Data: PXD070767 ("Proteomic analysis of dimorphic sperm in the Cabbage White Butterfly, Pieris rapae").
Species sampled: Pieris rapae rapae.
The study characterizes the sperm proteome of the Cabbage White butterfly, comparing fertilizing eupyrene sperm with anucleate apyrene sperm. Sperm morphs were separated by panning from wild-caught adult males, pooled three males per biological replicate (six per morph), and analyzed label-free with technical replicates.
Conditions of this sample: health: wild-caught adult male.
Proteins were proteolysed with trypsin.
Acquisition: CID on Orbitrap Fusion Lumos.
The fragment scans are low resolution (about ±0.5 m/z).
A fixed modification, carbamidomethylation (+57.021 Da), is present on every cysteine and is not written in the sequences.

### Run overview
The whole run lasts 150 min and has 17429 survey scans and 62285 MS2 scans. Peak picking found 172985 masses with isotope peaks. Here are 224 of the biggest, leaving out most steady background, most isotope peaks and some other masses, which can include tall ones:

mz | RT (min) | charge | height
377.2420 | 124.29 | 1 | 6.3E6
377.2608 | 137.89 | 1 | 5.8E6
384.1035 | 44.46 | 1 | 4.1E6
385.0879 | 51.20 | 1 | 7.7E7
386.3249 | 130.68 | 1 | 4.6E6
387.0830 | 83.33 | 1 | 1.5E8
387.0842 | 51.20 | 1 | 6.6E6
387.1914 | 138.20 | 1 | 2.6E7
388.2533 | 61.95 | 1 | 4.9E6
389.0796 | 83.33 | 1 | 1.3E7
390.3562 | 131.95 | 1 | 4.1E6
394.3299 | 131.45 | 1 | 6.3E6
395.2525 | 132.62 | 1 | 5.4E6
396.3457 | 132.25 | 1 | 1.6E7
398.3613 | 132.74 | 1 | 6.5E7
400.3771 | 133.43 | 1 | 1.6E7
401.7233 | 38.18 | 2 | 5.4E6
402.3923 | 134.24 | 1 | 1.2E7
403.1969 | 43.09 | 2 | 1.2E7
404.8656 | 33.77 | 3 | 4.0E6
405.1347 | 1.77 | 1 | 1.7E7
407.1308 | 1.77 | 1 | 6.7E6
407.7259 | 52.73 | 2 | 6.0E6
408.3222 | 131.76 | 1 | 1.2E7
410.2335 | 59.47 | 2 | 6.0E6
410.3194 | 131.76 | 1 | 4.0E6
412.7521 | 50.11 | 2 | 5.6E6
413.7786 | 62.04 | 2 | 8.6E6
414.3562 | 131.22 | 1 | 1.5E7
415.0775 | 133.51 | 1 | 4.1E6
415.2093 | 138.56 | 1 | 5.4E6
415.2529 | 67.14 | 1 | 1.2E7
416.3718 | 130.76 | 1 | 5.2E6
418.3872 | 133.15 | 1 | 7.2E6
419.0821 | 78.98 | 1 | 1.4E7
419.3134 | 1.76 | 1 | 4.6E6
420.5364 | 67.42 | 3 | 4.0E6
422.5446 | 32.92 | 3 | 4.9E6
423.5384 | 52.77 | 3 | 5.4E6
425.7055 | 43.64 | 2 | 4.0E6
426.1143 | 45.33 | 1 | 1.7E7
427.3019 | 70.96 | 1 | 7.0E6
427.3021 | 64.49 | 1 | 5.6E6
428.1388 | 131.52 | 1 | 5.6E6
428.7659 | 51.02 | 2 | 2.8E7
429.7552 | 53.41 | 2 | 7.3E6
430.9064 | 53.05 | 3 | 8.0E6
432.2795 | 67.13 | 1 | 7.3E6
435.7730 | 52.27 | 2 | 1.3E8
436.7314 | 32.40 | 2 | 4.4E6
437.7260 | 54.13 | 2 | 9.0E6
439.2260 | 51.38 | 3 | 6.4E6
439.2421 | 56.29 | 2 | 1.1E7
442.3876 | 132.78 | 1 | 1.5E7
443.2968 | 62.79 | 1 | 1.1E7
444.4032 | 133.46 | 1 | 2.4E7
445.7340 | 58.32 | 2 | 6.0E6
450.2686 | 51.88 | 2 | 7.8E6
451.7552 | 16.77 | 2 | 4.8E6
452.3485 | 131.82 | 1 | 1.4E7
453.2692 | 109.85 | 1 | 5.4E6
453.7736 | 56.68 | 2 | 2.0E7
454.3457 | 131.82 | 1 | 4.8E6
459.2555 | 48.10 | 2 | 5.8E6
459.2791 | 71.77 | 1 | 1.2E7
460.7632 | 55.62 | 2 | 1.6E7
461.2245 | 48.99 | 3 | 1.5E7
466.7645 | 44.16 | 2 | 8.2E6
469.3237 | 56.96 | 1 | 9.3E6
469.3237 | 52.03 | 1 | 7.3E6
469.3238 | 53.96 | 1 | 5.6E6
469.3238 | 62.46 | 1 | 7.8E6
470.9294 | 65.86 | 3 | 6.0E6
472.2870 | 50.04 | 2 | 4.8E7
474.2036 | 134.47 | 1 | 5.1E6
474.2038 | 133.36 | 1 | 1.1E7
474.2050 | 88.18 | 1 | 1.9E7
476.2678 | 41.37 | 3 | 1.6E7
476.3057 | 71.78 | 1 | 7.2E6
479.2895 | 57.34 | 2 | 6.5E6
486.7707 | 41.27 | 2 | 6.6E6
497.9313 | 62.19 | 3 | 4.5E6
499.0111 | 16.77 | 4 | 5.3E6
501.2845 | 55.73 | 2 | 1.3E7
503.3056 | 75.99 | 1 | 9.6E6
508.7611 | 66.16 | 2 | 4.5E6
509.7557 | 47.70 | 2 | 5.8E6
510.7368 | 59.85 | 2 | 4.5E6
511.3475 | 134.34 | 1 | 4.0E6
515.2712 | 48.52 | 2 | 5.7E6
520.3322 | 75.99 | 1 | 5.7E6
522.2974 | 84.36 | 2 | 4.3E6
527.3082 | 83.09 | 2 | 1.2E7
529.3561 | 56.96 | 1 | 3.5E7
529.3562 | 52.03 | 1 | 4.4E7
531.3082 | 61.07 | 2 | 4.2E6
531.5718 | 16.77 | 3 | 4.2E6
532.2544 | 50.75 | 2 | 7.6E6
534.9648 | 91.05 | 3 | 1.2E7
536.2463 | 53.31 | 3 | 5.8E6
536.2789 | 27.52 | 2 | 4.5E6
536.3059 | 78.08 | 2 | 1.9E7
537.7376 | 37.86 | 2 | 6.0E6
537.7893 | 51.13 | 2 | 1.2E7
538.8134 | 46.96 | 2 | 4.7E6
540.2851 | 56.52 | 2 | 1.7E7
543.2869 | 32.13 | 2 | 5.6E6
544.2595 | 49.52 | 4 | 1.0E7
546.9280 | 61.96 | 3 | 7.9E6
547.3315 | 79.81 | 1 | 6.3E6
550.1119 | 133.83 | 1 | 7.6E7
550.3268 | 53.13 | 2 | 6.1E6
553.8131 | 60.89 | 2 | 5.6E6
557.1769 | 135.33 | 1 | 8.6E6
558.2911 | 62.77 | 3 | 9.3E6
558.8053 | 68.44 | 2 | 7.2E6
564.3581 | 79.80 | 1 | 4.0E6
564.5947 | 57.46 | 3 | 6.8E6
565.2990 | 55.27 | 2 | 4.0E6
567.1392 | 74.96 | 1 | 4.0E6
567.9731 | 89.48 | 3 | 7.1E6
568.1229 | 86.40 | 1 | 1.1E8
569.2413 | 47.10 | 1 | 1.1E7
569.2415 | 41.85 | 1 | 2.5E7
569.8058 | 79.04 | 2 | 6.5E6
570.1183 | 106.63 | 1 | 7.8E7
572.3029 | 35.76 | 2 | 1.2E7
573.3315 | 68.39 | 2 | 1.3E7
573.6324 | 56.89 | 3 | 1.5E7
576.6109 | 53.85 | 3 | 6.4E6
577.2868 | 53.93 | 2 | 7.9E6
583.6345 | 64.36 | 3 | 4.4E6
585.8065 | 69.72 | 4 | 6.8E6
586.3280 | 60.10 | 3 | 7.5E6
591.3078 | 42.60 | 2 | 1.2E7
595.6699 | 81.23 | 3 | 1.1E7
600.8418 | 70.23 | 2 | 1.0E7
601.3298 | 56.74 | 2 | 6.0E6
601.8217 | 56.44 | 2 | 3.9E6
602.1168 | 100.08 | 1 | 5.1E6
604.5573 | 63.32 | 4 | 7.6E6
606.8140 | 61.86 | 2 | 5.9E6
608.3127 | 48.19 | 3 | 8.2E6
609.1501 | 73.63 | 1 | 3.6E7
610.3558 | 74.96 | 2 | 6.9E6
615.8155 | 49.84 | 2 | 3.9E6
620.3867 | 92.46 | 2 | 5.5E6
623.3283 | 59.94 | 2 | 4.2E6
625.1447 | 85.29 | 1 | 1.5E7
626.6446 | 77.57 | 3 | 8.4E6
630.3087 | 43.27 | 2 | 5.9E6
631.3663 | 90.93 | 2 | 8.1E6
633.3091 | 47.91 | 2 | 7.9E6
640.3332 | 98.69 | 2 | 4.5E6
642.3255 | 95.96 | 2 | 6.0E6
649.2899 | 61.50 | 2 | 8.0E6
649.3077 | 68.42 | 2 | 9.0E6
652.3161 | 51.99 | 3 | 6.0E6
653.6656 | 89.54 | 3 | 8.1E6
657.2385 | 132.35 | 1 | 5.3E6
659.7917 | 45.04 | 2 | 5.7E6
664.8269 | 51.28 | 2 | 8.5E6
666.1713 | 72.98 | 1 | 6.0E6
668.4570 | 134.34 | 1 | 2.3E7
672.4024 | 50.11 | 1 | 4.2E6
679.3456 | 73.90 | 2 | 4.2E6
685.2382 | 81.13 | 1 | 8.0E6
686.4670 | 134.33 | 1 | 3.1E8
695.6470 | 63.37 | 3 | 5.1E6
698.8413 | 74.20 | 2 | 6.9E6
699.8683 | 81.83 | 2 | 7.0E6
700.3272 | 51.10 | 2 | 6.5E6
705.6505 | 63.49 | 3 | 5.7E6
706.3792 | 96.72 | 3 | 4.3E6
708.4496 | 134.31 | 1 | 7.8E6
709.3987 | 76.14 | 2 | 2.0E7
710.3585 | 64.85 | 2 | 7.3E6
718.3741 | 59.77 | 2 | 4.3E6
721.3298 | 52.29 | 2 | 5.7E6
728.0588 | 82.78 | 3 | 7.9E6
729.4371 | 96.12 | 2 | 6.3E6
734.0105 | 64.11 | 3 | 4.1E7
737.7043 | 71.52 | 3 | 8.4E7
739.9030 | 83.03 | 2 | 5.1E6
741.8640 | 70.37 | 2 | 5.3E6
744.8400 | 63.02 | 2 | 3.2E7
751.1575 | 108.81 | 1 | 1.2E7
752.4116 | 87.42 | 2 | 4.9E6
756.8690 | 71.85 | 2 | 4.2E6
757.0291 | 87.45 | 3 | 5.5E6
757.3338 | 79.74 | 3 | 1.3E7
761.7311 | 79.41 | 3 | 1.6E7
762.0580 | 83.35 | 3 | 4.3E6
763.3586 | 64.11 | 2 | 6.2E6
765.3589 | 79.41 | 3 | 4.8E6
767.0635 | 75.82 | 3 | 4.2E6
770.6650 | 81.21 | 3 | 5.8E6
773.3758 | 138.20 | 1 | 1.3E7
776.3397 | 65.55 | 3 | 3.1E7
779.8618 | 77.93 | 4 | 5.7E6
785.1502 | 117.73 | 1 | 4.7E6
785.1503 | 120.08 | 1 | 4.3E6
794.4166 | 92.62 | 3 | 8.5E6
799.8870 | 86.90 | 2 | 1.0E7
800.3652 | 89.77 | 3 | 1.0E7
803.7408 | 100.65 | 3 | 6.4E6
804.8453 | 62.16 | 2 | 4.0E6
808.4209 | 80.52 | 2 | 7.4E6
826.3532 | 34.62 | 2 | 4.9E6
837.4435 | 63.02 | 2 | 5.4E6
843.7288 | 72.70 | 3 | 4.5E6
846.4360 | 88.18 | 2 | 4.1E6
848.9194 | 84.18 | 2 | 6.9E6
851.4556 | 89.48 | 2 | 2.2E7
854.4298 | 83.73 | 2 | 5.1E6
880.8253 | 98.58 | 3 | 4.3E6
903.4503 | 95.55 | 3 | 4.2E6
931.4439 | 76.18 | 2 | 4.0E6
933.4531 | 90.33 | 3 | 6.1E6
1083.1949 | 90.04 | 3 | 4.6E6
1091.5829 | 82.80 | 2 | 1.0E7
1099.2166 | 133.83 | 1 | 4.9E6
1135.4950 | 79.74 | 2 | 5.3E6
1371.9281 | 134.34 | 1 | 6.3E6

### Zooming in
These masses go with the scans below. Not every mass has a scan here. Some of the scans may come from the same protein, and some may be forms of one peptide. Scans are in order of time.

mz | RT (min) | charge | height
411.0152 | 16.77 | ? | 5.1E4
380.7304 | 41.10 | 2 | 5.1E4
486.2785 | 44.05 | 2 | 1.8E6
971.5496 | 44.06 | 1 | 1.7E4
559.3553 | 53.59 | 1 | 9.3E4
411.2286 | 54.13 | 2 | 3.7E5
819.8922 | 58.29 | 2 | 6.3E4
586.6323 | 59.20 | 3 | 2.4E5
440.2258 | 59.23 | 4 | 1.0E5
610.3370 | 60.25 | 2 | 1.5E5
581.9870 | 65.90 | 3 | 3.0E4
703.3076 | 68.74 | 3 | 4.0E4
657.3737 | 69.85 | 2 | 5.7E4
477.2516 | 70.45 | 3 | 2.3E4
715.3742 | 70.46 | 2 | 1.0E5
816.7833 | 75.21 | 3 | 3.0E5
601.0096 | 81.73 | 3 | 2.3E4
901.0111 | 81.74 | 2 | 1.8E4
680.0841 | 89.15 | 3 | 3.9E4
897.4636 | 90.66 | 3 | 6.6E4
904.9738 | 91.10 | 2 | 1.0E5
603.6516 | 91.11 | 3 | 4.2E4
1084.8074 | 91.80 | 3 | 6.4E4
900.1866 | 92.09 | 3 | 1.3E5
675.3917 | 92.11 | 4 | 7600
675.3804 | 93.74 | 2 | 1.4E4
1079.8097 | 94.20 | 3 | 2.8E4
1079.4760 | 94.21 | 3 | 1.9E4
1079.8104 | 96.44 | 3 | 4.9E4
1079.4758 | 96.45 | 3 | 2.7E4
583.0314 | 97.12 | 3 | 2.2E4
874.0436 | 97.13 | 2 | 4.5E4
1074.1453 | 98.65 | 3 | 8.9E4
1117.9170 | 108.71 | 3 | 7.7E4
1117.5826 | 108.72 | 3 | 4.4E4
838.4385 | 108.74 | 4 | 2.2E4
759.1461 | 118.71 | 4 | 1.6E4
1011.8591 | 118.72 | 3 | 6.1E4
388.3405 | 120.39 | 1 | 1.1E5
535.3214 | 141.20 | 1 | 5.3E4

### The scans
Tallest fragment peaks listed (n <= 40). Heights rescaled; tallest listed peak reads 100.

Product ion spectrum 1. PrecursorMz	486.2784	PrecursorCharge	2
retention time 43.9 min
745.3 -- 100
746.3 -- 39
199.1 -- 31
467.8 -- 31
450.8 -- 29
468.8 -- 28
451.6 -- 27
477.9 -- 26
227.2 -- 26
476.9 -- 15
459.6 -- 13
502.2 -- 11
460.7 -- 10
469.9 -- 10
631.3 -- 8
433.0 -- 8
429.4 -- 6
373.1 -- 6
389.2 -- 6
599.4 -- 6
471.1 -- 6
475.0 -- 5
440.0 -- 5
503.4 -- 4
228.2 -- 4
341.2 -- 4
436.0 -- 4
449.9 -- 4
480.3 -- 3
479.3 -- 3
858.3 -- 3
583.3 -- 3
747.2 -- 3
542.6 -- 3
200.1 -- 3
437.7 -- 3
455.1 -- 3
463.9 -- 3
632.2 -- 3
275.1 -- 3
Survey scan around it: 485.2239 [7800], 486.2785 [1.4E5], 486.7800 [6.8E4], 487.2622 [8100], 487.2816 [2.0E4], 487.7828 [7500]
Peak identities: y(7) 745.3, y(7) isotope 746.3, a(2) 199.1, b(2) 227.2, y(5) 502.2, y(6) 631.3, y(4) 389.2, b(3) 341.2, y(8) 858.3, b(5) 583.3, y(6) isotope 632.2, y(3) 275.1
Best match: IINELNAGK 0.99

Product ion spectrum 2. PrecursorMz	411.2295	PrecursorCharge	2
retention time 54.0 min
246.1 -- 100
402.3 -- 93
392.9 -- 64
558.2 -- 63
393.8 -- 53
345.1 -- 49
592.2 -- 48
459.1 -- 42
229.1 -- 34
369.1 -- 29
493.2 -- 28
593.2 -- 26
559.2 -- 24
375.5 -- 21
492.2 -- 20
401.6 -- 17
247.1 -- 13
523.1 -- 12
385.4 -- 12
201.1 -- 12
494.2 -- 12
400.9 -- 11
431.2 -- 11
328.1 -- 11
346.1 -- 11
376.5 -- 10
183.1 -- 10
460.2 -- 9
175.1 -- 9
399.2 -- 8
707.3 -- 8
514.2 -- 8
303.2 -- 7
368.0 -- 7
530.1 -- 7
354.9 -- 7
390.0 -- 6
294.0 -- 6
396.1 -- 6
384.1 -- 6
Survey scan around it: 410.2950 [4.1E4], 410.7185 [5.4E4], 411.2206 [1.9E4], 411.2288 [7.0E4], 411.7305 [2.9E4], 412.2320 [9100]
Peak identities: no assignments
Best match: none found

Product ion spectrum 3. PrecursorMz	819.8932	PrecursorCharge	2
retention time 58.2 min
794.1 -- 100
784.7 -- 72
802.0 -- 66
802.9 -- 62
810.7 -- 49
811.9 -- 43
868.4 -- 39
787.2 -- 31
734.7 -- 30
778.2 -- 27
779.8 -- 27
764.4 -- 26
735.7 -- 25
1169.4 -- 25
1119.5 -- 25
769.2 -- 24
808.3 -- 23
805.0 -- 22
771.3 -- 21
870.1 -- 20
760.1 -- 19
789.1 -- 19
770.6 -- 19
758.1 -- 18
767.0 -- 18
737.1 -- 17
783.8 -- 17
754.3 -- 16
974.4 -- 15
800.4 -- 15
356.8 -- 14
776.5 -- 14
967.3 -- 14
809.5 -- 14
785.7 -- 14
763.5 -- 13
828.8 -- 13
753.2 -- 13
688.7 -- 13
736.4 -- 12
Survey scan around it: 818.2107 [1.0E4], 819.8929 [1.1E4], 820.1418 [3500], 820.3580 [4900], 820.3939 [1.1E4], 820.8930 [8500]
Peak identities: precursor-H2O²⁺ 810.7, y(7) 868.4, y(13)²⁺ 734.7, y(6) 769.2, b(8) 771.3, b(8)-NH3 754.3, y(8) 967.3, b(8)-H2O 753.2
Best match: GLNGESNVVECAYVK 0.90

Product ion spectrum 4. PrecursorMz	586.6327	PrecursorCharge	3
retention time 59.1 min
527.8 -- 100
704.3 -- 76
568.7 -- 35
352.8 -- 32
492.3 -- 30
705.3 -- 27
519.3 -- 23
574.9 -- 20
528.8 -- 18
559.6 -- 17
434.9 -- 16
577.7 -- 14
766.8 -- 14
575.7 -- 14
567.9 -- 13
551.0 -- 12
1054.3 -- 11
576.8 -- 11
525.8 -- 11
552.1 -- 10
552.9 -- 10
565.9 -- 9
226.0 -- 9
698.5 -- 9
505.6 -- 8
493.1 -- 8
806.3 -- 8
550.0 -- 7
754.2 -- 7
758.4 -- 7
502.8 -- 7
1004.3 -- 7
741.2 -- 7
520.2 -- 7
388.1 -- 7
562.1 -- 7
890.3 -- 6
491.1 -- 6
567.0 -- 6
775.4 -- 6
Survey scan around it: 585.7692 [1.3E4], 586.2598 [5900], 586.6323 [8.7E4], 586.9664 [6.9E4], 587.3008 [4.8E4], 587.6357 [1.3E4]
Peak identities: b(9)²⁺ 527.8, y(6) 704.3, y(6)²⁺ 352.8, b(8)²⁺ 492.3, y(6) isotope 705.3, y(10)²⁺ 559.6, b(7)²⁺ 434.9, y(13)²⁺ 766.8, b(9) 1054.3, b(2) 226.0, y(12)²⁺ 698.5, b(6) 754.2, y(9)²⁺ 502.8, y(9) 1004.3, y(7)²⁺ 388.1, y(8) 890.3, y(7) 775.4
Best match: KPHYDINDAPALFEK 0.99

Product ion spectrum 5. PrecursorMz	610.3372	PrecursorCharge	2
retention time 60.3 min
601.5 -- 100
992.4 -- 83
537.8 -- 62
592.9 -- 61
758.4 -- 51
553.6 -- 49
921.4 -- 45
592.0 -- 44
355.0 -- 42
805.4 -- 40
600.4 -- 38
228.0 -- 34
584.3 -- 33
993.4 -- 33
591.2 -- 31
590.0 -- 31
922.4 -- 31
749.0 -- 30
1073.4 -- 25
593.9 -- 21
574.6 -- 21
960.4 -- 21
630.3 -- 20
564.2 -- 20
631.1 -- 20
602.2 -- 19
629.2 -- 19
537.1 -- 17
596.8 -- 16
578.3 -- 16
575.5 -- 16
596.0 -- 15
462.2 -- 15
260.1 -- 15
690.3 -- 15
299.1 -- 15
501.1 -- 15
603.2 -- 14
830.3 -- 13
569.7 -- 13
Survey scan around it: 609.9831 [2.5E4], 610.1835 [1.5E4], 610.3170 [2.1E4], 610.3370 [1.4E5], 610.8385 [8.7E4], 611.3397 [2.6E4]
Peak identities: precursor-H2O²⁺ 601.5, y(8) 992.4, y(6) 758.4, y(7) 921.4, b(2) 228.0, y(8) isotope 993.4, b(5) 591.2, y(7) isotope 922.4, b(9) 1073.4, b(8) 960.4, y(5) 629.2, b(4) 462.2, y(2) 260.1, b(3) 299.1, y(4) 501.1, b(7)-NH3 830.3
Best match: LNAYEQQLLK 0.99

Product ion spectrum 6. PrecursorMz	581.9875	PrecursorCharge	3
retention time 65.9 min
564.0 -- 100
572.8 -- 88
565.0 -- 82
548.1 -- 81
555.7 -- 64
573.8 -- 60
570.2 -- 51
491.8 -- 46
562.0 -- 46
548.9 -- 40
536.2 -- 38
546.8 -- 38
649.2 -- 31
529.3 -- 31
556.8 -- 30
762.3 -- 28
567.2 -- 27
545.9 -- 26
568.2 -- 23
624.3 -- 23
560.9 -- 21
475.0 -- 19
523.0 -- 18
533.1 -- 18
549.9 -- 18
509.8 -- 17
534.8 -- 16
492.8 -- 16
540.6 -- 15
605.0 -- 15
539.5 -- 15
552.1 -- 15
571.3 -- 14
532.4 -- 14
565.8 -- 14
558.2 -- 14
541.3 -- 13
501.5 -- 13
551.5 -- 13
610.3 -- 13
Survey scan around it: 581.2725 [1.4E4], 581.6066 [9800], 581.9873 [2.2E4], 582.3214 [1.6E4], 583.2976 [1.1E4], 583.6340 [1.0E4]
Peak identities: b(9)²⁺ 491.8, y(5) 536.2, y(6) 649.2, y(7) 762.3, b(11)²⁺ 605.0
Best match: TIKDPELNALLNSSTK 0.90

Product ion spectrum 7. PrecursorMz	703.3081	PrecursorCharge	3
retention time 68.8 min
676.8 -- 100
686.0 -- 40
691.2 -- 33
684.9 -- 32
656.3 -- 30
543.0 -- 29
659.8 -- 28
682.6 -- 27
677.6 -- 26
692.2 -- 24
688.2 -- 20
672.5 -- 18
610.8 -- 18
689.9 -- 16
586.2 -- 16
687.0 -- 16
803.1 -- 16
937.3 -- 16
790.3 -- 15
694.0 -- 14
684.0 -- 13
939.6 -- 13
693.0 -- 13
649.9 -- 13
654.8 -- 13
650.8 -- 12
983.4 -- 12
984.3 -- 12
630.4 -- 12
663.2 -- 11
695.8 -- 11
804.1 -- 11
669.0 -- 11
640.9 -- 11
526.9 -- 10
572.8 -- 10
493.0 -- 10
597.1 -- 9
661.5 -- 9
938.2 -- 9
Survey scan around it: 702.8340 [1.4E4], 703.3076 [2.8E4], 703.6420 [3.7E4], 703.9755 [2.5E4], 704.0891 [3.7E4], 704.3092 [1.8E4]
Peak identities: y(8)²⁺ 610.8, b(10)²⁺ 586.2, y(6) 937.3, y(5) 790.3, y(14)²⁺ 983.4, y(4) 630.4, y(6) isotope 938.2
Best match: AASCINRDPWFCEYYR 0.99

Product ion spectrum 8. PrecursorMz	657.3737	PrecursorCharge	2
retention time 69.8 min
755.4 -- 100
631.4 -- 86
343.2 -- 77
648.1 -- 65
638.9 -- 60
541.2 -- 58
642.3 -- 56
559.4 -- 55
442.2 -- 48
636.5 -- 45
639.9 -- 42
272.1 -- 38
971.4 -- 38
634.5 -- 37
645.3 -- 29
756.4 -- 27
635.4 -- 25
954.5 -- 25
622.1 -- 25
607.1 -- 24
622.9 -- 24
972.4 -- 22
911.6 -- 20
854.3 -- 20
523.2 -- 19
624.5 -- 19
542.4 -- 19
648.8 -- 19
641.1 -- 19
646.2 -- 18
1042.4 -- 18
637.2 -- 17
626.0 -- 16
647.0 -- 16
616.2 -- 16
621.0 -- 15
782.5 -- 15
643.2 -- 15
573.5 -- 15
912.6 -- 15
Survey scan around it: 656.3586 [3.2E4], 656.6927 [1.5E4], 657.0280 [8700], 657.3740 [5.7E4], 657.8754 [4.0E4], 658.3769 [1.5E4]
Peak identities: y(7) 755.4, y(3) 343.2, precursor-H2O²⁺ 648.1, y(5) 541.2, y(6) 642.3, b(6) 559.4, y(4) 442.2, y(2) 272.1, b(10) 971.4, y(7) isotope 756.4, b(10) isotope 972.4, y(9) 911.6, b(9)-H2O or y(8) 854.3, y(5)-H2O 523.2, y(5) isotope 542.4, b(11) 1042.4, y(6) isotope 643.2, y(9) isotope 912.6
Best match: LSSDGVLTVVAPR 0.99

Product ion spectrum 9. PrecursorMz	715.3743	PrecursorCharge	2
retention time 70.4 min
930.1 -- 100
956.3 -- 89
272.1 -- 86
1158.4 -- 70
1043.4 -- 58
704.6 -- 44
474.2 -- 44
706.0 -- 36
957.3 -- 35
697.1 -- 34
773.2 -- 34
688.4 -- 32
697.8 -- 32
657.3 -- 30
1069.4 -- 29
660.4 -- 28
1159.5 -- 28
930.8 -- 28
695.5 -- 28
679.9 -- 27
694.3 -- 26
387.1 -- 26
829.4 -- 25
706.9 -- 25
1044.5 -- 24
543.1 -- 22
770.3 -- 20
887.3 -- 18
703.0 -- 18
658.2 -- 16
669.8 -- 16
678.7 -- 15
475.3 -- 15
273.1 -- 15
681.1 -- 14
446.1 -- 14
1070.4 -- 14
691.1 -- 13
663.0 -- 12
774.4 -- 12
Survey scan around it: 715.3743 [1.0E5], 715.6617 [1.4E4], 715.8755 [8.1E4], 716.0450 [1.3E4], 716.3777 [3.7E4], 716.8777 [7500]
Peak identities: y(9) 956.3, y(2) 272.1, b(12) 1158.4, b(11) 1043.4, b(5) 474.2, precursor-H2O²⁺ 706.0, y(9) isotope 957.3, b(8) 773.2, y(6) 657.3, y(10) 1069.4, b(7) 660.4, b(12) isotope 1159.5, y(13)²⁺ 679.9, y(3) 387.1, b(11) isotope 1044.5, y(5) 543.1, y(7) 770.3, b(9) 887.3, y(6) isotope 658.2, b(5) isotope 475.3, a(5) 446.1, y(10) isotope 1070.4, b(8) isotope 774.4
Best match: AAAFIGEINGVDPR 0.99

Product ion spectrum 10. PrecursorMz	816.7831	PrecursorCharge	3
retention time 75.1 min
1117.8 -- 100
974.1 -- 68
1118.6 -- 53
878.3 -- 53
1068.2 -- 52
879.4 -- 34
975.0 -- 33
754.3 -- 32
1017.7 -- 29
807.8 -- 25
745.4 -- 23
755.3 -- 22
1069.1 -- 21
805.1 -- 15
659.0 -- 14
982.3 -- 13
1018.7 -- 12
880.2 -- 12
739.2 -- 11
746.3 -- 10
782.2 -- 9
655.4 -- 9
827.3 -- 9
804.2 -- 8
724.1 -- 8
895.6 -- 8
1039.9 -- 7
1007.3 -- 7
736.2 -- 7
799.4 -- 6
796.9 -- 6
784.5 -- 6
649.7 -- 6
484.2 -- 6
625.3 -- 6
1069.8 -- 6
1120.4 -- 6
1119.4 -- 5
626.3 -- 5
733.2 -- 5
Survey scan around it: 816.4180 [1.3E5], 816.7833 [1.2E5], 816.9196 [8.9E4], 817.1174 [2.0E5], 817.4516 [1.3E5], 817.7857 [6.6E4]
Peak identities: y(21)²⁺ 1117.8, y(18)²⁺ 974.1, y(20)²⁺ 1068.2, y(19)²⁺ 1017.7, y(21)³⁺ 745.4, y(13)²⁺ 659.0
Best match: TIVTSPEIYKPVGPYSQAILSGK 0.90

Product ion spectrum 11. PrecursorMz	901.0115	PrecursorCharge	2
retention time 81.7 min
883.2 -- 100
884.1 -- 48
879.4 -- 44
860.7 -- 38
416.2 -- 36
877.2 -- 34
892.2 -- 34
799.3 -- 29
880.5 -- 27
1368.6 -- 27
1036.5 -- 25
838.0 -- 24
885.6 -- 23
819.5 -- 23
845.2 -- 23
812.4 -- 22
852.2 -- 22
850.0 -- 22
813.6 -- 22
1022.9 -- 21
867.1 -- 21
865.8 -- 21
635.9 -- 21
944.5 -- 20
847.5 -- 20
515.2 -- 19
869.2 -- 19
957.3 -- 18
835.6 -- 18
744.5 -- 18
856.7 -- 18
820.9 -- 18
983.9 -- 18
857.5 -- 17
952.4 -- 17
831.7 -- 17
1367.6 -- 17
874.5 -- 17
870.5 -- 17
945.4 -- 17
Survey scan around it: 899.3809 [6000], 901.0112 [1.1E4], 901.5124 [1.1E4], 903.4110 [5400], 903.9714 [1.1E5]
Peak identities: y(3) 416.2, precursor-H2O²⁺ 892.2, b(14)-NH3 1368.6, y(8) 944.5, y(4) 515.2, b(8) 744.5, y(7) 831.7, b(14)-H2O 1367.6
Best match: TATLATANLLNTTVLQR 0.90

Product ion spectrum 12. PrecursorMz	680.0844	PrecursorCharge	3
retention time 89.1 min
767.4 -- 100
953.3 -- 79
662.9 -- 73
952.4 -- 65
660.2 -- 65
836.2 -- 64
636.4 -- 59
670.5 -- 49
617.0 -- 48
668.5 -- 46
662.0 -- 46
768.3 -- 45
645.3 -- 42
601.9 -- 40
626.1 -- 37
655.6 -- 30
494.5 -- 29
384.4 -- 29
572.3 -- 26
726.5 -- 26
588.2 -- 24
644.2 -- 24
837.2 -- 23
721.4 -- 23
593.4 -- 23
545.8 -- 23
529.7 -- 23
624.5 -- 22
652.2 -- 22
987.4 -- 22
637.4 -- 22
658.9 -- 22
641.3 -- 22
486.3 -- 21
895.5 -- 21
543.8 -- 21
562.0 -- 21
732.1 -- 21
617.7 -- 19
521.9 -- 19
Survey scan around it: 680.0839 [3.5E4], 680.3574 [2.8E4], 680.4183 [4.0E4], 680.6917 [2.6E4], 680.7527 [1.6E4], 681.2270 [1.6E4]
Peak identities: y(7) 767.4, y(9) 952.4, b(6) 660.2, b(14)²⁺ 636.4, y(6) 670.5, y(7) isotope 768.3, y(13)²⁺ 626.1, y(7)²⁺ 384.4, b(13)²⁺ 572.3, y(4) 486.3, y(8) 895.5, b(12)²⁺ 543.8, y(11)²⁺ 562.0
Best match: YKVVVAGAAGGIGQPLALLLK 0.90

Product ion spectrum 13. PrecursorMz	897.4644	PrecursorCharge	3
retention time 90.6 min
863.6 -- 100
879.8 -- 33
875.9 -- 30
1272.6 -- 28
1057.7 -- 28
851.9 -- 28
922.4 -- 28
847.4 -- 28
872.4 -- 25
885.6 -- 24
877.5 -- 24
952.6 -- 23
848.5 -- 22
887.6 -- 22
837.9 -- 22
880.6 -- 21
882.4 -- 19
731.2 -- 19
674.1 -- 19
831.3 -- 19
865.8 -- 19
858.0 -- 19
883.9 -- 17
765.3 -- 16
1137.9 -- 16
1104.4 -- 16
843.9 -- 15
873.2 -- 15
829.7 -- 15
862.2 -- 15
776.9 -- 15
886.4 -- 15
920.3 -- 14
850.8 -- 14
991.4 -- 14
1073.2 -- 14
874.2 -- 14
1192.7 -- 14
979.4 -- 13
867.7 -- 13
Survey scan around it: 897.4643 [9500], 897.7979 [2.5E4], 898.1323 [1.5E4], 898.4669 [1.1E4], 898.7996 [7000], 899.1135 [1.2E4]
Peak identities: b(25)²⁺ 1272.6, y(18)²⁺ 922.4, b(8) 847.4, y(8) 731.2, y(7) 674.1, b(16)²⁺ 850.8, b(21)²⁺ 1073.2
Best match: TLYISGVLGLDQQAQLVCGGAEAQAK 0.60

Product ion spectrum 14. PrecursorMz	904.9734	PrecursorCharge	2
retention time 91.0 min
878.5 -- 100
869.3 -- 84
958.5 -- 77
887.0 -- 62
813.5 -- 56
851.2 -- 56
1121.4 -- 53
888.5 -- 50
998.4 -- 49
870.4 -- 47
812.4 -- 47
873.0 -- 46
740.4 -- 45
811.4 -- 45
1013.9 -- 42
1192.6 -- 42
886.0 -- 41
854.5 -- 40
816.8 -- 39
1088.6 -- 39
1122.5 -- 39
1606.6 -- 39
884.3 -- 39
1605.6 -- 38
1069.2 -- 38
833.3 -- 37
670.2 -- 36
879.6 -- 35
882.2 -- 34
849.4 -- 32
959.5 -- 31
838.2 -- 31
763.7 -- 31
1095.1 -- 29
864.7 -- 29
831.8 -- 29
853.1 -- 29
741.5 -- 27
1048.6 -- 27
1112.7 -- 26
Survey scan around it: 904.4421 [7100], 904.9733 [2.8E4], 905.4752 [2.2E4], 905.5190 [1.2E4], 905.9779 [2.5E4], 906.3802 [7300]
Peak identities: y(9) 958.5, b(8) 851.2, y(10) 1121.4, b(9) 998.4, y(7) 740.4, y(8) 811.4, y(11) 1192.6, y(10) isotope 1122.5, b(15) 1605.6, b(10) 1069.2, b(7)-H2O 670.2, y(9) isotope 959.5, y(7) isotope 741.5
Best match: SDLTEAAYFANPVLLGK 0.90

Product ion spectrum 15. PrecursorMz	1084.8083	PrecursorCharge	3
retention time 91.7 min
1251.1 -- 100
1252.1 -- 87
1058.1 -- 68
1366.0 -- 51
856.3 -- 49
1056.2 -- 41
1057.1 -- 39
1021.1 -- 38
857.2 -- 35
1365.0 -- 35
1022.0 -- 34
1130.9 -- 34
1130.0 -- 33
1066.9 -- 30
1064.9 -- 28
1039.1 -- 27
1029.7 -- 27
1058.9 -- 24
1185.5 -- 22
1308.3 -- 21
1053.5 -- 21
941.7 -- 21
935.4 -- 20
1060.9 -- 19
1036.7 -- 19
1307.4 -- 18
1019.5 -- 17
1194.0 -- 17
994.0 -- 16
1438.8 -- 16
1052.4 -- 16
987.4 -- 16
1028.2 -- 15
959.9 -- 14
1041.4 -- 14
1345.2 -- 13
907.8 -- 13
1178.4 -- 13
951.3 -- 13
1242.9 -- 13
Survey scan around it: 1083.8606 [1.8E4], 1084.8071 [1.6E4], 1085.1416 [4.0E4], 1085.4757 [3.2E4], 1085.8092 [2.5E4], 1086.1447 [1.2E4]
Peak identities: y(21)²⁺ 1251.1, y(14)²⁺ 856.3, y(27)³⁺ or y(18)²⁺ 1056.2, y(17)²⁺ 1021.1, y(23)²⁺ 1365.0, b(20)²⁺ 1130.9, y(19)²⁺ 1130.0, y(22)²⁺ 1307.4, y(20)²⁺ 1194.0, y(24)²⁺ 1438.8
Best match: STSTFDINQFADLTPEEFDTM[+15.9949]NGFKPHM[+15.9949] 0.85

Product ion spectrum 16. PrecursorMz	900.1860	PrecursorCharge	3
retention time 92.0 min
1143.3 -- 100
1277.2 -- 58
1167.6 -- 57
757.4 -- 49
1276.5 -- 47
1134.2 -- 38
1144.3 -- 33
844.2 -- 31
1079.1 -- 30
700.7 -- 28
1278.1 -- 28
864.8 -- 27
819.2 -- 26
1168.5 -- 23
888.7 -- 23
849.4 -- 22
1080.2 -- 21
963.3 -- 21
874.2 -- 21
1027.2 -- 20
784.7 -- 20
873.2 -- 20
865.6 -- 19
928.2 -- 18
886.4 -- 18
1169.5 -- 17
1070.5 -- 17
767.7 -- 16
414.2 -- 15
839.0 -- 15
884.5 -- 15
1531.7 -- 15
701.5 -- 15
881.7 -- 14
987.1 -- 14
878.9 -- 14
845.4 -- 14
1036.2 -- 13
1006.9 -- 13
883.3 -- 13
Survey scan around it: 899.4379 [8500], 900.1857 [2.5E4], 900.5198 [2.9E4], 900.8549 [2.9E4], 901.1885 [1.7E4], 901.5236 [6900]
Peak identities: b(23)²⁺ 1143.3, b(26)²⁺ 1277.2, y(11) 1167.6, y(7) 757.4, b(23)-H2O²⁺ 1134.2, y(8) 844.2, b(22)²⁺ 1079.1, b(15)-H2O²⁺ 700.7, y(11) isotope 1168.5, b(19)²⁺ 928.2, y(10) 1070.5, y(4) 414.2, b(16) 1531.7, y(8) isotope 845.4
Best match: SVTIPVIGGHSGVTIIPLLSQSQPAVK 0.90

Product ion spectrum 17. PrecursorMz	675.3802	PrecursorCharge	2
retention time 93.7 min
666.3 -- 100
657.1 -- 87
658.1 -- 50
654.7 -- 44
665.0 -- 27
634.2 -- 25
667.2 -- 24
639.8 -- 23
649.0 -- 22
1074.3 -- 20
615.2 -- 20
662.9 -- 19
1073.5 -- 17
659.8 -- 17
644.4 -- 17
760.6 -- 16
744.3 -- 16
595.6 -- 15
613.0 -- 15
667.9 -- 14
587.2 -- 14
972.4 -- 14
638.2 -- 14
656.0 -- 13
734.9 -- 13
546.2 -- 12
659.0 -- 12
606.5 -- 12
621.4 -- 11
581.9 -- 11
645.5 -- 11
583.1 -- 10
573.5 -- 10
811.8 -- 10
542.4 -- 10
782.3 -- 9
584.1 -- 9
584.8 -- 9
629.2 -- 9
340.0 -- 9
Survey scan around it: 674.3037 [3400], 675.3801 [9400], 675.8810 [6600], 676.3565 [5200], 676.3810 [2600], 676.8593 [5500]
Peak identities: precursor-H2O²⁺ 666.3, b(9) 1074.3, y(5) 615.2, y(9) 1073.5, y(6) 744.3, y(8) 972.4
Best match: YLTDLEILLEK 0.50; else YITDLEILLEK 0.50

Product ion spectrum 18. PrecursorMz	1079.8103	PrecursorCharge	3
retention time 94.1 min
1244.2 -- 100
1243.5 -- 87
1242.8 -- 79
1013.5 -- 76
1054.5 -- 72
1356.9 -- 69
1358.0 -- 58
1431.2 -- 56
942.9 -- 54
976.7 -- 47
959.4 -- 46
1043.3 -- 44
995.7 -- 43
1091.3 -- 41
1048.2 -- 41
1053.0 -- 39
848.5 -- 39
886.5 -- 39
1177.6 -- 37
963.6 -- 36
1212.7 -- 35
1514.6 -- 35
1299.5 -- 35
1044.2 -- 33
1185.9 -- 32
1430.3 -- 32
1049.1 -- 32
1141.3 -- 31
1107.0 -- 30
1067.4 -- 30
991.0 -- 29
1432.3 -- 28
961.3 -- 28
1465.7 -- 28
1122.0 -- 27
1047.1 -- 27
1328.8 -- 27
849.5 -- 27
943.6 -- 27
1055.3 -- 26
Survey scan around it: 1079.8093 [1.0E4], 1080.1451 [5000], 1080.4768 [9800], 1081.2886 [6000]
Peak identities: y(21)²⁺ 1243.5, y(23)²⁺ 1356.9, y(8)-H2O 959.4, y(14)²⁺ 848.5, b(11) 1212.7, y(22)²⁺ 1299.5, y(20)²⁺ 1185.9, y(19)²⁺ 1122.0
Best match: STSTFDINQFADLTPEEFDTM[+15.9949]NGFKPHM via the M+1 peak 0.60; else STSTFDINQFADLTPEEFDTMNGFKPHM[+15.9949] via the M+1 peak 0.25

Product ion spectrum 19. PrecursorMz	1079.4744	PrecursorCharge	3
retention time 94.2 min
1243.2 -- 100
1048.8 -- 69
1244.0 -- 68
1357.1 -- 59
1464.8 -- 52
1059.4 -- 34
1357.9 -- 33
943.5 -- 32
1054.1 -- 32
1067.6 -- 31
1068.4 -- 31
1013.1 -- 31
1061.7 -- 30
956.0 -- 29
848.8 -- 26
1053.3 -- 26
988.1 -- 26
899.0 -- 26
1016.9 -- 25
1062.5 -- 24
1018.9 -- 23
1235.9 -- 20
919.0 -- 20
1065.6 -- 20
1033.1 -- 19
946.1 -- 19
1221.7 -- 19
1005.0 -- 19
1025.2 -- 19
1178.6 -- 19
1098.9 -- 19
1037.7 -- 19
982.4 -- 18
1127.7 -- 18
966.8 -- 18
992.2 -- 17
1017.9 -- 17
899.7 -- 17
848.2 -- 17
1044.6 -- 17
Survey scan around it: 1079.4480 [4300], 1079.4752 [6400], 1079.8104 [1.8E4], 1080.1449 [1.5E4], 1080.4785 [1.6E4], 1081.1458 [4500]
Peak identities: y(21)²⁺ 1243.2, y(18)²⁺ 1048.8, y(23)²⁺ 1357.1, y(17)²⁺ 1013.1, y(14)²⁺ 848.8, y(25)³⁺ 988.1, y(15)²⁺ 899.0
Best match: STSTFDINQFADLTPEEFDTM[+15.9949]NGFKPHM 0.35; else STSTFDINQFADLTPEEFDTMNGFKPHM[+15.9949] 0.20

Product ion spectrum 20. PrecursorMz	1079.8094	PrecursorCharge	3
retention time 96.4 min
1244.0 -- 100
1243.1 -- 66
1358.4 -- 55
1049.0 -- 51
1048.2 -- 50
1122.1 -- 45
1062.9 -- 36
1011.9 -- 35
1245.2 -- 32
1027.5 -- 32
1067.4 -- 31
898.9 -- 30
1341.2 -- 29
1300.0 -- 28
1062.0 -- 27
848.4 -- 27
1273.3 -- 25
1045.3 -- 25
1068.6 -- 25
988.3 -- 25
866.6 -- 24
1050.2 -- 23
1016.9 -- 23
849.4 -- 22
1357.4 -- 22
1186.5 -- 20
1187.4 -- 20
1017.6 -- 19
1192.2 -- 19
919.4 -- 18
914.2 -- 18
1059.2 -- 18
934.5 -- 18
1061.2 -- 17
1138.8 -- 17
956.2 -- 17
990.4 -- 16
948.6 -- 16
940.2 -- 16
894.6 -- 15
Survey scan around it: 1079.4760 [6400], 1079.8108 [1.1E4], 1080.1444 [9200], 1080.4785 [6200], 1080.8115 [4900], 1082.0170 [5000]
Peak identities: y(21)²⁺ 1243.1, y(18)²⁺ 1049.0, y(19)²⁺ 1122.1, y(15)²⁺ 898.9, y(22)²⁺ 1300.0, y(14)²⁺ or b(8)-H2O 848.4, b(8) 866.6, y(23)²⁺ 1357.4, y(20)²⁺ 1186.5
Best match: STSTFDINQFADLTPEEFDTM[+15.9949]NGFKPHM via the M+1 peak 0.70; else STSTFDINQFADLTPEEFDTM[+15.9949]N[+0.9840]GFKPHM 0.05

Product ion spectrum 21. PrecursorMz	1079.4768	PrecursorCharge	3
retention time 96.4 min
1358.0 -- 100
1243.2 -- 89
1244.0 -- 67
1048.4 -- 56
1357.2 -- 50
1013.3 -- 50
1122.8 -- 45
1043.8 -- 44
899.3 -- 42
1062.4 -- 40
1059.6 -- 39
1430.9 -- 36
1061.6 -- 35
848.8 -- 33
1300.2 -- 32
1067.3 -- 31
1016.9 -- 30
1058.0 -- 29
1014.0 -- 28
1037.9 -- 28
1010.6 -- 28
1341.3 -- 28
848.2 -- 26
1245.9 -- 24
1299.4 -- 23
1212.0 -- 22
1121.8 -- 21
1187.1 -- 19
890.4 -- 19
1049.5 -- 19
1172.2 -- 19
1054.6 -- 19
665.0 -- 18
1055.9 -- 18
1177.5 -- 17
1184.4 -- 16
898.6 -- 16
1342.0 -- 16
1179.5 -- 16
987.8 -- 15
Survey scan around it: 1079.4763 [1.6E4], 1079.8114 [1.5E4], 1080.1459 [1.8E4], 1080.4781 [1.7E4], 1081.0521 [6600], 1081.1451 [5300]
Peak identities: y(21)²⁺ 1243.2, y(18)²⁺ 1048.4, y(23)²⁺ 1357.2, y(17)²⁺ 1013.3, y(15)²⁺ 899.3, y(24)²⁺ 1430.9, y(14)²⁺ 848.8, y(26)³⁺ 1016.9, b(20)-H2O²⁺ or y(19)²⁺ 1121.8, y(25)³⁺ 987.8
Best match: STSTFDINQFADLTPEEFDTM[+15.9949]NGFKPHM 0.45; else STSTFDINQFADLTPEEFDTMNGFKPHM[+15.9949] 0.40

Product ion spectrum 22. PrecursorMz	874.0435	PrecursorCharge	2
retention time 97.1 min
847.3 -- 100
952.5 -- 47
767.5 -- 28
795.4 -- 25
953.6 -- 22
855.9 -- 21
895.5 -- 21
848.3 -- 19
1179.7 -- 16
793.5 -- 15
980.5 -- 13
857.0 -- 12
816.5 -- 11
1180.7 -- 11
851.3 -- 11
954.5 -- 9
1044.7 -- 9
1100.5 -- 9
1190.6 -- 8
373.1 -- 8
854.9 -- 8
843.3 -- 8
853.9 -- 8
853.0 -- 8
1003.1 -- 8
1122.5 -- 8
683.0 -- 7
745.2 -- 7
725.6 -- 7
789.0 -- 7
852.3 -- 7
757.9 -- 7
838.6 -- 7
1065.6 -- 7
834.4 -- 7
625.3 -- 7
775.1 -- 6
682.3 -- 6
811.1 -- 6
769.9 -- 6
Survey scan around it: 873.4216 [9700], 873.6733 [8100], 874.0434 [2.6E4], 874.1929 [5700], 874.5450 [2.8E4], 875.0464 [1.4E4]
Against scan 12, the neutral mass is about 291.16 Da lighter. Recurring here: scan 12's y(7), y(8) and y(9).
Peak identities: y(9) 952.5, y(7) 767.5, b(10) 795.4, y(9) isotope 953.6, y(8) 895.5, y(12) 1179.7, b(12) 980.5, y(12) isotope 1180.7, b(14) 1190.6, y(3) 373.1, y(11) 1122.5, y(16)²⁺ 725.6, y(10) 1065.6, b(11)-H2O 834.4, b(8) 625.3, y(17)²⁺ 775.1, b(9) 682.3
Best match: VVVAGAAGGIGQPLALLLK 0.99

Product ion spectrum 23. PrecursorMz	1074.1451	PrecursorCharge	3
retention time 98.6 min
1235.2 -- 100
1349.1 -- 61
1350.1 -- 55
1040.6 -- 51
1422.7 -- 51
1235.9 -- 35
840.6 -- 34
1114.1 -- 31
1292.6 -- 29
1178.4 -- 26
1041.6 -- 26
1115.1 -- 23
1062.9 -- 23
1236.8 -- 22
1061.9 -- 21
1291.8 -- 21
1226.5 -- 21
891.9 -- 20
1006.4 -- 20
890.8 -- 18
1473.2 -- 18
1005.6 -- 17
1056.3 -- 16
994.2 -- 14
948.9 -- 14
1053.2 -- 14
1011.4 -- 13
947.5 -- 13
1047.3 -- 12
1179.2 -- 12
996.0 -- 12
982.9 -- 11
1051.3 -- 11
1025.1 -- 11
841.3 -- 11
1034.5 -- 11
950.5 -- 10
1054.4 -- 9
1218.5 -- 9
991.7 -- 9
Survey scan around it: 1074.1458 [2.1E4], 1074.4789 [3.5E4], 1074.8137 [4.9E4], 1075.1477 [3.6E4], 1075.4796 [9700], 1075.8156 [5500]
Against scan 15, this peptide measures about 31.99 Da lighter. Moved by the same mass, divided by the ion's charge: that scan's y(14)²⁺ to 840.6, y(19)²⁺ to 1114.1, y(20)²⁺ to 1178.4, y(21)²⁺ to 1235.2, y(22)²⁺ to 1291.8.
Peak identities: y(21)²⁺ 1235.2, y(23)²⁺ 1349.1, y(18)²⁺ 1040.6, y(24)²⁺ 1422.7, y(14)²⁺ 840.6, y(19)²⁺ 1114.1, y(20)²⁺ 1178.4, y(22)²⁺ 1291.8, y(15)²⁺ 890.8, y(25)²⁺ 1473.2, b(17)²⁺ or y(24)³⁺ 948.9, y(16)²⁺ 947.5
Best match: STSTFDINQFADLTPEEFDTMNGFKPHM 0.90

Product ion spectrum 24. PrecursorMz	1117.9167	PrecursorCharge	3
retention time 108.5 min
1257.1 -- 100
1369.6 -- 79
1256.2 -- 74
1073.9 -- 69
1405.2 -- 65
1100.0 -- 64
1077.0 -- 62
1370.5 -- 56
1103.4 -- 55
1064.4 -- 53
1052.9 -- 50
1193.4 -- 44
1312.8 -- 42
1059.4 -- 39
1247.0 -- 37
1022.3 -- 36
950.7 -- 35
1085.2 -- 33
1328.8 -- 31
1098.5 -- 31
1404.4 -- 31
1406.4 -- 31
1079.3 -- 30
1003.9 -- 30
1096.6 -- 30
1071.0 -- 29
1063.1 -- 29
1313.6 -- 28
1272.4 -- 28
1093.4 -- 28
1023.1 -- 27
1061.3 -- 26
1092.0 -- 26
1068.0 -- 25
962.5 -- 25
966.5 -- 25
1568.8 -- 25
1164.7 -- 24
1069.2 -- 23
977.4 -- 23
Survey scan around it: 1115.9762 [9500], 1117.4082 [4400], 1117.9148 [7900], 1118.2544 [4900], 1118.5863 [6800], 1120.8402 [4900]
Peak identities: y(23)²⁺ 1369.6, y(21)²⁺ 1256.2, y(24)²⁺ 1405.2, y(22)²⁺ 1312.8, y(17)²⁺ 1003.9, y(18)²⁺ 1068.0
Best match: TTILLANLDDFQVVNQIYAQYFPKDPPAR via the M+1 peak 0.90

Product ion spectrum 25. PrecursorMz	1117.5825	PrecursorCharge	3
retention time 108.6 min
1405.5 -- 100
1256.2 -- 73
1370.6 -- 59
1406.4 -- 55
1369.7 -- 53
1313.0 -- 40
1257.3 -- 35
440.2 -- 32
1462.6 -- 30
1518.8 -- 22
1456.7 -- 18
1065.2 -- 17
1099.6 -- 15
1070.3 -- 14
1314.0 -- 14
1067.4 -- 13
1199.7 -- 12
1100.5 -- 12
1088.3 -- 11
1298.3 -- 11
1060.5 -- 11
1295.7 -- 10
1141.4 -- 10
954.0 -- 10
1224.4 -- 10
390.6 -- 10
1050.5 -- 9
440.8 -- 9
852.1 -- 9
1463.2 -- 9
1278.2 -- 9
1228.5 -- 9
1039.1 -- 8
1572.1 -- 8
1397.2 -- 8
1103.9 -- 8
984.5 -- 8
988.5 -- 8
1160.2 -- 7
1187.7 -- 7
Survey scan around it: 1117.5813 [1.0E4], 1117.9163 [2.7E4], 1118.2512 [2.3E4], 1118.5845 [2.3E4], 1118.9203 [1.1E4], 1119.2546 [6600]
Peak identities: y(24)²⁺ 1405.5, y(21)²⁺ 1256.2, y(23)²⁺ 1369.7, y(22)²⁺ 1313.0, y(4) 440.2, y(18)²⁺ or b(19)²⁺ 1067.4, b(11)-H2O 1199.7, y(19)²⁺ 1141.4, y(16)²⁺ 954.0, y(7)²⁺ 390.6, y(27)³⁺ 1050.5
Best match: TTILLANLDDFQVVNQIYAQYFPKDPPAR 0.90

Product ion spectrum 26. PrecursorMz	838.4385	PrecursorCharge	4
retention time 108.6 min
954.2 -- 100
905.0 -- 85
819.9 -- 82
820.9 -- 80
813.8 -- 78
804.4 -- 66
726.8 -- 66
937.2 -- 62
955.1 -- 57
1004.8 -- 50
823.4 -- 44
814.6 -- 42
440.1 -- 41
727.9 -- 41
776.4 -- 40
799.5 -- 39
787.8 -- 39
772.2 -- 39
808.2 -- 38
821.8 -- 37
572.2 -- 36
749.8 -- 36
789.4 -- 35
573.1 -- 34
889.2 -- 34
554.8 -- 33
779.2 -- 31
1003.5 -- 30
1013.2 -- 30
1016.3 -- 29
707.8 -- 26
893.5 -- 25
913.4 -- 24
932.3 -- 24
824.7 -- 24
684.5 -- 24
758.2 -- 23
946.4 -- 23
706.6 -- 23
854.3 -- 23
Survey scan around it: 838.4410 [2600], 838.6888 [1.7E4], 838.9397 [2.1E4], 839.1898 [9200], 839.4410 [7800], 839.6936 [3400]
Peak identities: y(16)²⁺ 954.2, y(4) 440.1, y(20)³⁺ 799.5, b(14)²⁺ 772.2, y(17)²⁺ 1003.5, b(16)²⁺ 893.5, y(23)³⁺ 913.4
Best match: TTILLANLDDFQVVNQIYAQYFPKDPPAR 0.90

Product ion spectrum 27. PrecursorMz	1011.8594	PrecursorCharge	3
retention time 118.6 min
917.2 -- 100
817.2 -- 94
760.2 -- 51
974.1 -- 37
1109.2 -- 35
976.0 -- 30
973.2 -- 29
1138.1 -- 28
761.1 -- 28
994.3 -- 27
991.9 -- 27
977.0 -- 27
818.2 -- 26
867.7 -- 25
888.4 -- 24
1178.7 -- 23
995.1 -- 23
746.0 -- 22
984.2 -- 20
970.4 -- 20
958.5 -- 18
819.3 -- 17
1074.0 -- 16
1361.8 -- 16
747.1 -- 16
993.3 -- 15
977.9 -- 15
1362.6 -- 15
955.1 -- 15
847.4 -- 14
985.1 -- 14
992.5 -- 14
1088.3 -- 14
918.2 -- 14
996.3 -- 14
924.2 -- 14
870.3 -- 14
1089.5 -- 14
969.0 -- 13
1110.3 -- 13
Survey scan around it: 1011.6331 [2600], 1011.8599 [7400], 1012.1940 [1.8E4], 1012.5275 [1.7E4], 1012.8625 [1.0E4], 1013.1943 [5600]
Peak identities: b(19)²⁺ 917.2, y(7) 817.2, y(6) 760.2, b(23)²⁺ 1109.2, y(6) isotope 761.1, y(7) isotope 818.2, b(18)²⁺ 867.7, y(8) 888.4, b(14) 1361.8, b(14) isotope 1362.6, y(10) 1088.3, y(8)-H2O 870.3
Best match: LPLGAAVEIEAIALSGDLVIAEAGPCPCAR 0.60

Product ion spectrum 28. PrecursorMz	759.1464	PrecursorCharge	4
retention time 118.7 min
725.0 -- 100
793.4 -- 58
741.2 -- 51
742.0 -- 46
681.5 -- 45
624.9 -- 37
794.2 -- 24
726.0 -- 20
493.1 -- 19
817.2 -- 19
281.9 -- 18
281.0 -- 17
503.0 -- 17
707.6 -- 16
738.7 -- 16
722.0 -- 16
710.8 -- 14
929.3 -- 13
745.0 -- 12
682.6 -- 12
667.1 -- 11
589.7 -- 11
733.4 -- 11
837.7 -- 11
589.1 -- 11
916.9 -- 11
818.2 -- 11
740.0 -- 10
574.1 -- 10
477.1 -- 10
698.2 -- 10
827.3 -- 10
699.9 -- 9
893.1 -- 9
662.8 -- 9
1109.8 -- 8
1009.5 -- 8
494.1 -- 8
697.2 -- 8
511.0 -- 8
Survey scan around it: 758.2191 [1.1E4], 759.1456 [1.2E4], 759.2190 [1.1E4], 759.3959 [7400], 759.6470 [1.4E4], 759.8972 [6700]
Peak identities: b(15)²⁺ 725.0, y(15)²⁺ 793.4, b(14)²⁺ 681.5, b(13)²⁺ 624.9, y(7) 817.2, y(4) 503.0, y(13)²⁺ 707.6, y(18)²⁺ 929.3, b(8)-H2O 733.4, b(19)²⁺ 916.9, y(7) isotope 818.2, b(21)²⁺ 1009.5
Best match: LPLGAAVEIEAIALSGDLVIAEAGPCPCAR 0.60

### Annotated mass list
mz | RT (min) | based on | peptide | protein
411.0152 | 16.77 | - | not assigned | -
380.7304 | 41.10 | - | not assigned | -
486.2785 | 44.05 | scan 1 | IINELNAGK | Seminal fluid protein (A0A220K8L5)
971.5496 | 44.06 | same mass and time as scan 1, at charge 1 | IINELNAGK | Seminal fluid protein (A0A220K8L5)
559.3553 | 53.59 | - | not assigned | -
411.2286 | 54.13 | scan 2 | not assigned | -
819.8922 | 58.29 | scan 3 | GLNGESNVVECAYVK | Malate dehydrogenase (A0A821PDE7)
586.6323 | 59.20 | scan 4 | KPHYDINDAPALFEK | Seminal fluid protein (A0A220K8L5)
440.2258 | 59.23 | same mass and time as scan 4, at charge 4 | KPHYDINDAPALFEK | Seminal fluid protein (A0A220K8L5)
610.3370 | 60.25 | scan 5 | LNAYEQQLLK | Malate dehydrogenase (A0A821PDE7)
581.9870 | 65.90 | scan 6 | TIKDPELNALLNSSTK | Peptidase M24 domain-containing protein (A0A821PZJ1)
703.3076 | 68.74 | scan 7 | AASCINRDPWFCEYYR | Hexosyltransferase (A0A9P0T7S5)
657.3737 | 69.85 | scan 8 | LSSDGVLTVVAPR | SHSP domain-containing protein (A0A9P0XIZ0)
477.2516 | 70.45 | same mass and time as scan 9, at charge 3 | AAAFIGEINGVDPR | Malate dehydrogenase (A0A821PDE7)
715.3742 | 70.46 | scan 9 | AAAFIGEINGVDPR | Malate dehydrogenase (A0A821PDE7)
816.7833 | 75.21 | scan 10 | TIVTSPEIYKPVGPYSQAILSGK | Uncharacterized protein (A0A821VIG7)
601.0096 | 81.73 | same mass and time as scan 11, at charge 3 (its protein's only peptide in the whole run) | TATLATANLLNTTVLQR | NSFL1 cofactor p47 (A0A821MH10) (rests on one peptide)
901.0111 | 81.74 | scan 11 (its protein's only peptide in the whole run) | TATLATANLLNTTVLQR | NSFL1 cofactor p47 (A0A821MH10) (rests on one peptide)
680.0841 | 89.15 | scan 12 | YKVVVAGAAGGIGQPLALLLK | Malate dehydrogenase (A0A821PDE7)
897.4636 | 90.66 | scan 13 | TLYISGVLGLDQQAQLVCGGAEAQAK (uncertain) | Uncharacterized protein (A0A821VIG7), if the peptide is right
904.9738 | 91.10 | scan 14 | SDLTEAAYFANPVLLGK | Malate dehydrogenase (A0A821PDE7)
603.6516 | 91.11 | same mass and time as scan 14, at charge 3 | SDLTEAAYFANPVLLGK | Malate dehydrogenase (A0A821PDE7)
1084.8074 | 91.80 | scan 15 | STSTFDINQFADLTPEEFDTM[+15.9949]NGFKPHM[+15.9949] | Seminal fluid protein (A0A220K8L5)
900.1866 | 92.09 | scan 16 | SVTIPVIGGHSGVTIIPLLSQSQPAVK | Malate dehydrogenase (A0A821PDE7)
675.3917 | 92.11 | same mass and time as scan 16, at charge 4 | SVTIPVIGGHSGVTIIPLLSQSQPAVK | Malate dehydrogenase (A0A821PDE7)
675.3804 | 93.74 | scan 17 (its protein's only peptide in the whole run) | YLTDLEILLEK (I or L uncertain) | Neprilysin-2 (A0A9P0TTW8) (rests on one peptide)
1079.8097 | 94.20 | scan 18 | STSTFDINQFADLTPEEFDTM[+15.9949]NGFKPHM via the M+1 peak (site uncertain) | Seminal fluid protein (A0A220K8L5)
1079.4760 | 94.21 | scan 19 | STSTFDINQFADLTPEEFDTM[+15.9949]NGFKPHM (only a guess) | Seminal fluid protein (A0A220K8L5), if the peptide is right
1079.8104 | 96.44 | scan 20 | STSTFDINQFADLTPEEFDTM[+15.9949]NGFKPHM via the M+1 peak (uncertain) | Seminal fluid protein (A0A220K8L5), if the peptide is right
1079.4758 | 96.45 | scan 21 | STSTFDINQFADLTPEEFDTM[+15.9949]NGFKPHM (site uncertain) | Seminal fluid protein (A0A220K8L5)
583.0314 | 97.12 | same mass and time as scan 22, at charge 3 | VVVAGAAGGIGQPLALLLK | Malate dehydrogenase (A0A821PDE7)
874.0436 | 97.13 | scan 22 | VVVAGAAGGIGQPLALLLK | Malate dehydrogenase (A0A821PDE7)
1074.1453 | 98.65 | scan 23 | STSTFDINQFADLTPEEFDTMNGFKPHM | Seminal fluid protein (A0A220K8L5)
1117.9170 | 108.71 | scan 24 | TTILLANLDDFQVVNQIYAQYFPKDPPAR via the M+1 peak | Uncharacterized protein (A0A821VIG7)
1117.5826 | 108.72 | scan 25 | TTILLANLDDFQVVNQIYAQYFPKDPPAR | Uncharacterized protein (A0A821VIG7)
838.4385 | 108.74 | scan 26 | TTILLANLDDFQVVNQIYAQYFPKDPPAR | Uncharacterized protein (A0A821VIG7)
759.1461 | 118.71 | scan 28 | LPLGAAVEIEAIALSGDLVIAEAGPCPCAR (uncertain) | Uncharacterized protein (A0A821VIG7), if the peptide is right
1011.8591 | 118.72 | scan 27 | LPLGAAVEIEAIALSGDLVIAEAGPCPCAR (uncertain) | Uncharacterized protein (A0A821VIG7), if the peptide is right
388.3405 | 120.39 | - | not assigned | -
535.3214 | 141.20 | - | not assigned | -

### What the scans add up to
- Scans 1, 4, 15, 18, 21 and 23: 3 peptides of Seminal fluid protein (A0A220K8L5, Pieris rapae). These scans cover residues 21-35 and 63-99 of its 99 residues. Scans 19 and 20 may belong here too.
- Scans 3, 5, 9, 12, 14, 16 and 22: 7 peptides of Malate dehydrogenase (PMACD_LOCUS3611, A0A821PDE7, Pieris macdunnoughi). These scans cover residues 29-49, 182-222, 271-302 and 314-323 of its 342 residues.
- Scans 10, 24, 25 and 26: 2 peptides of Uncharacterized protein (PMACD_LOCUS11879, A0A821VIG7, Pieris macdunnoughi). These scans cover residues 15-37 and 86-114 of its 152 residues. Scans 13, 27 and 28 may belong here too.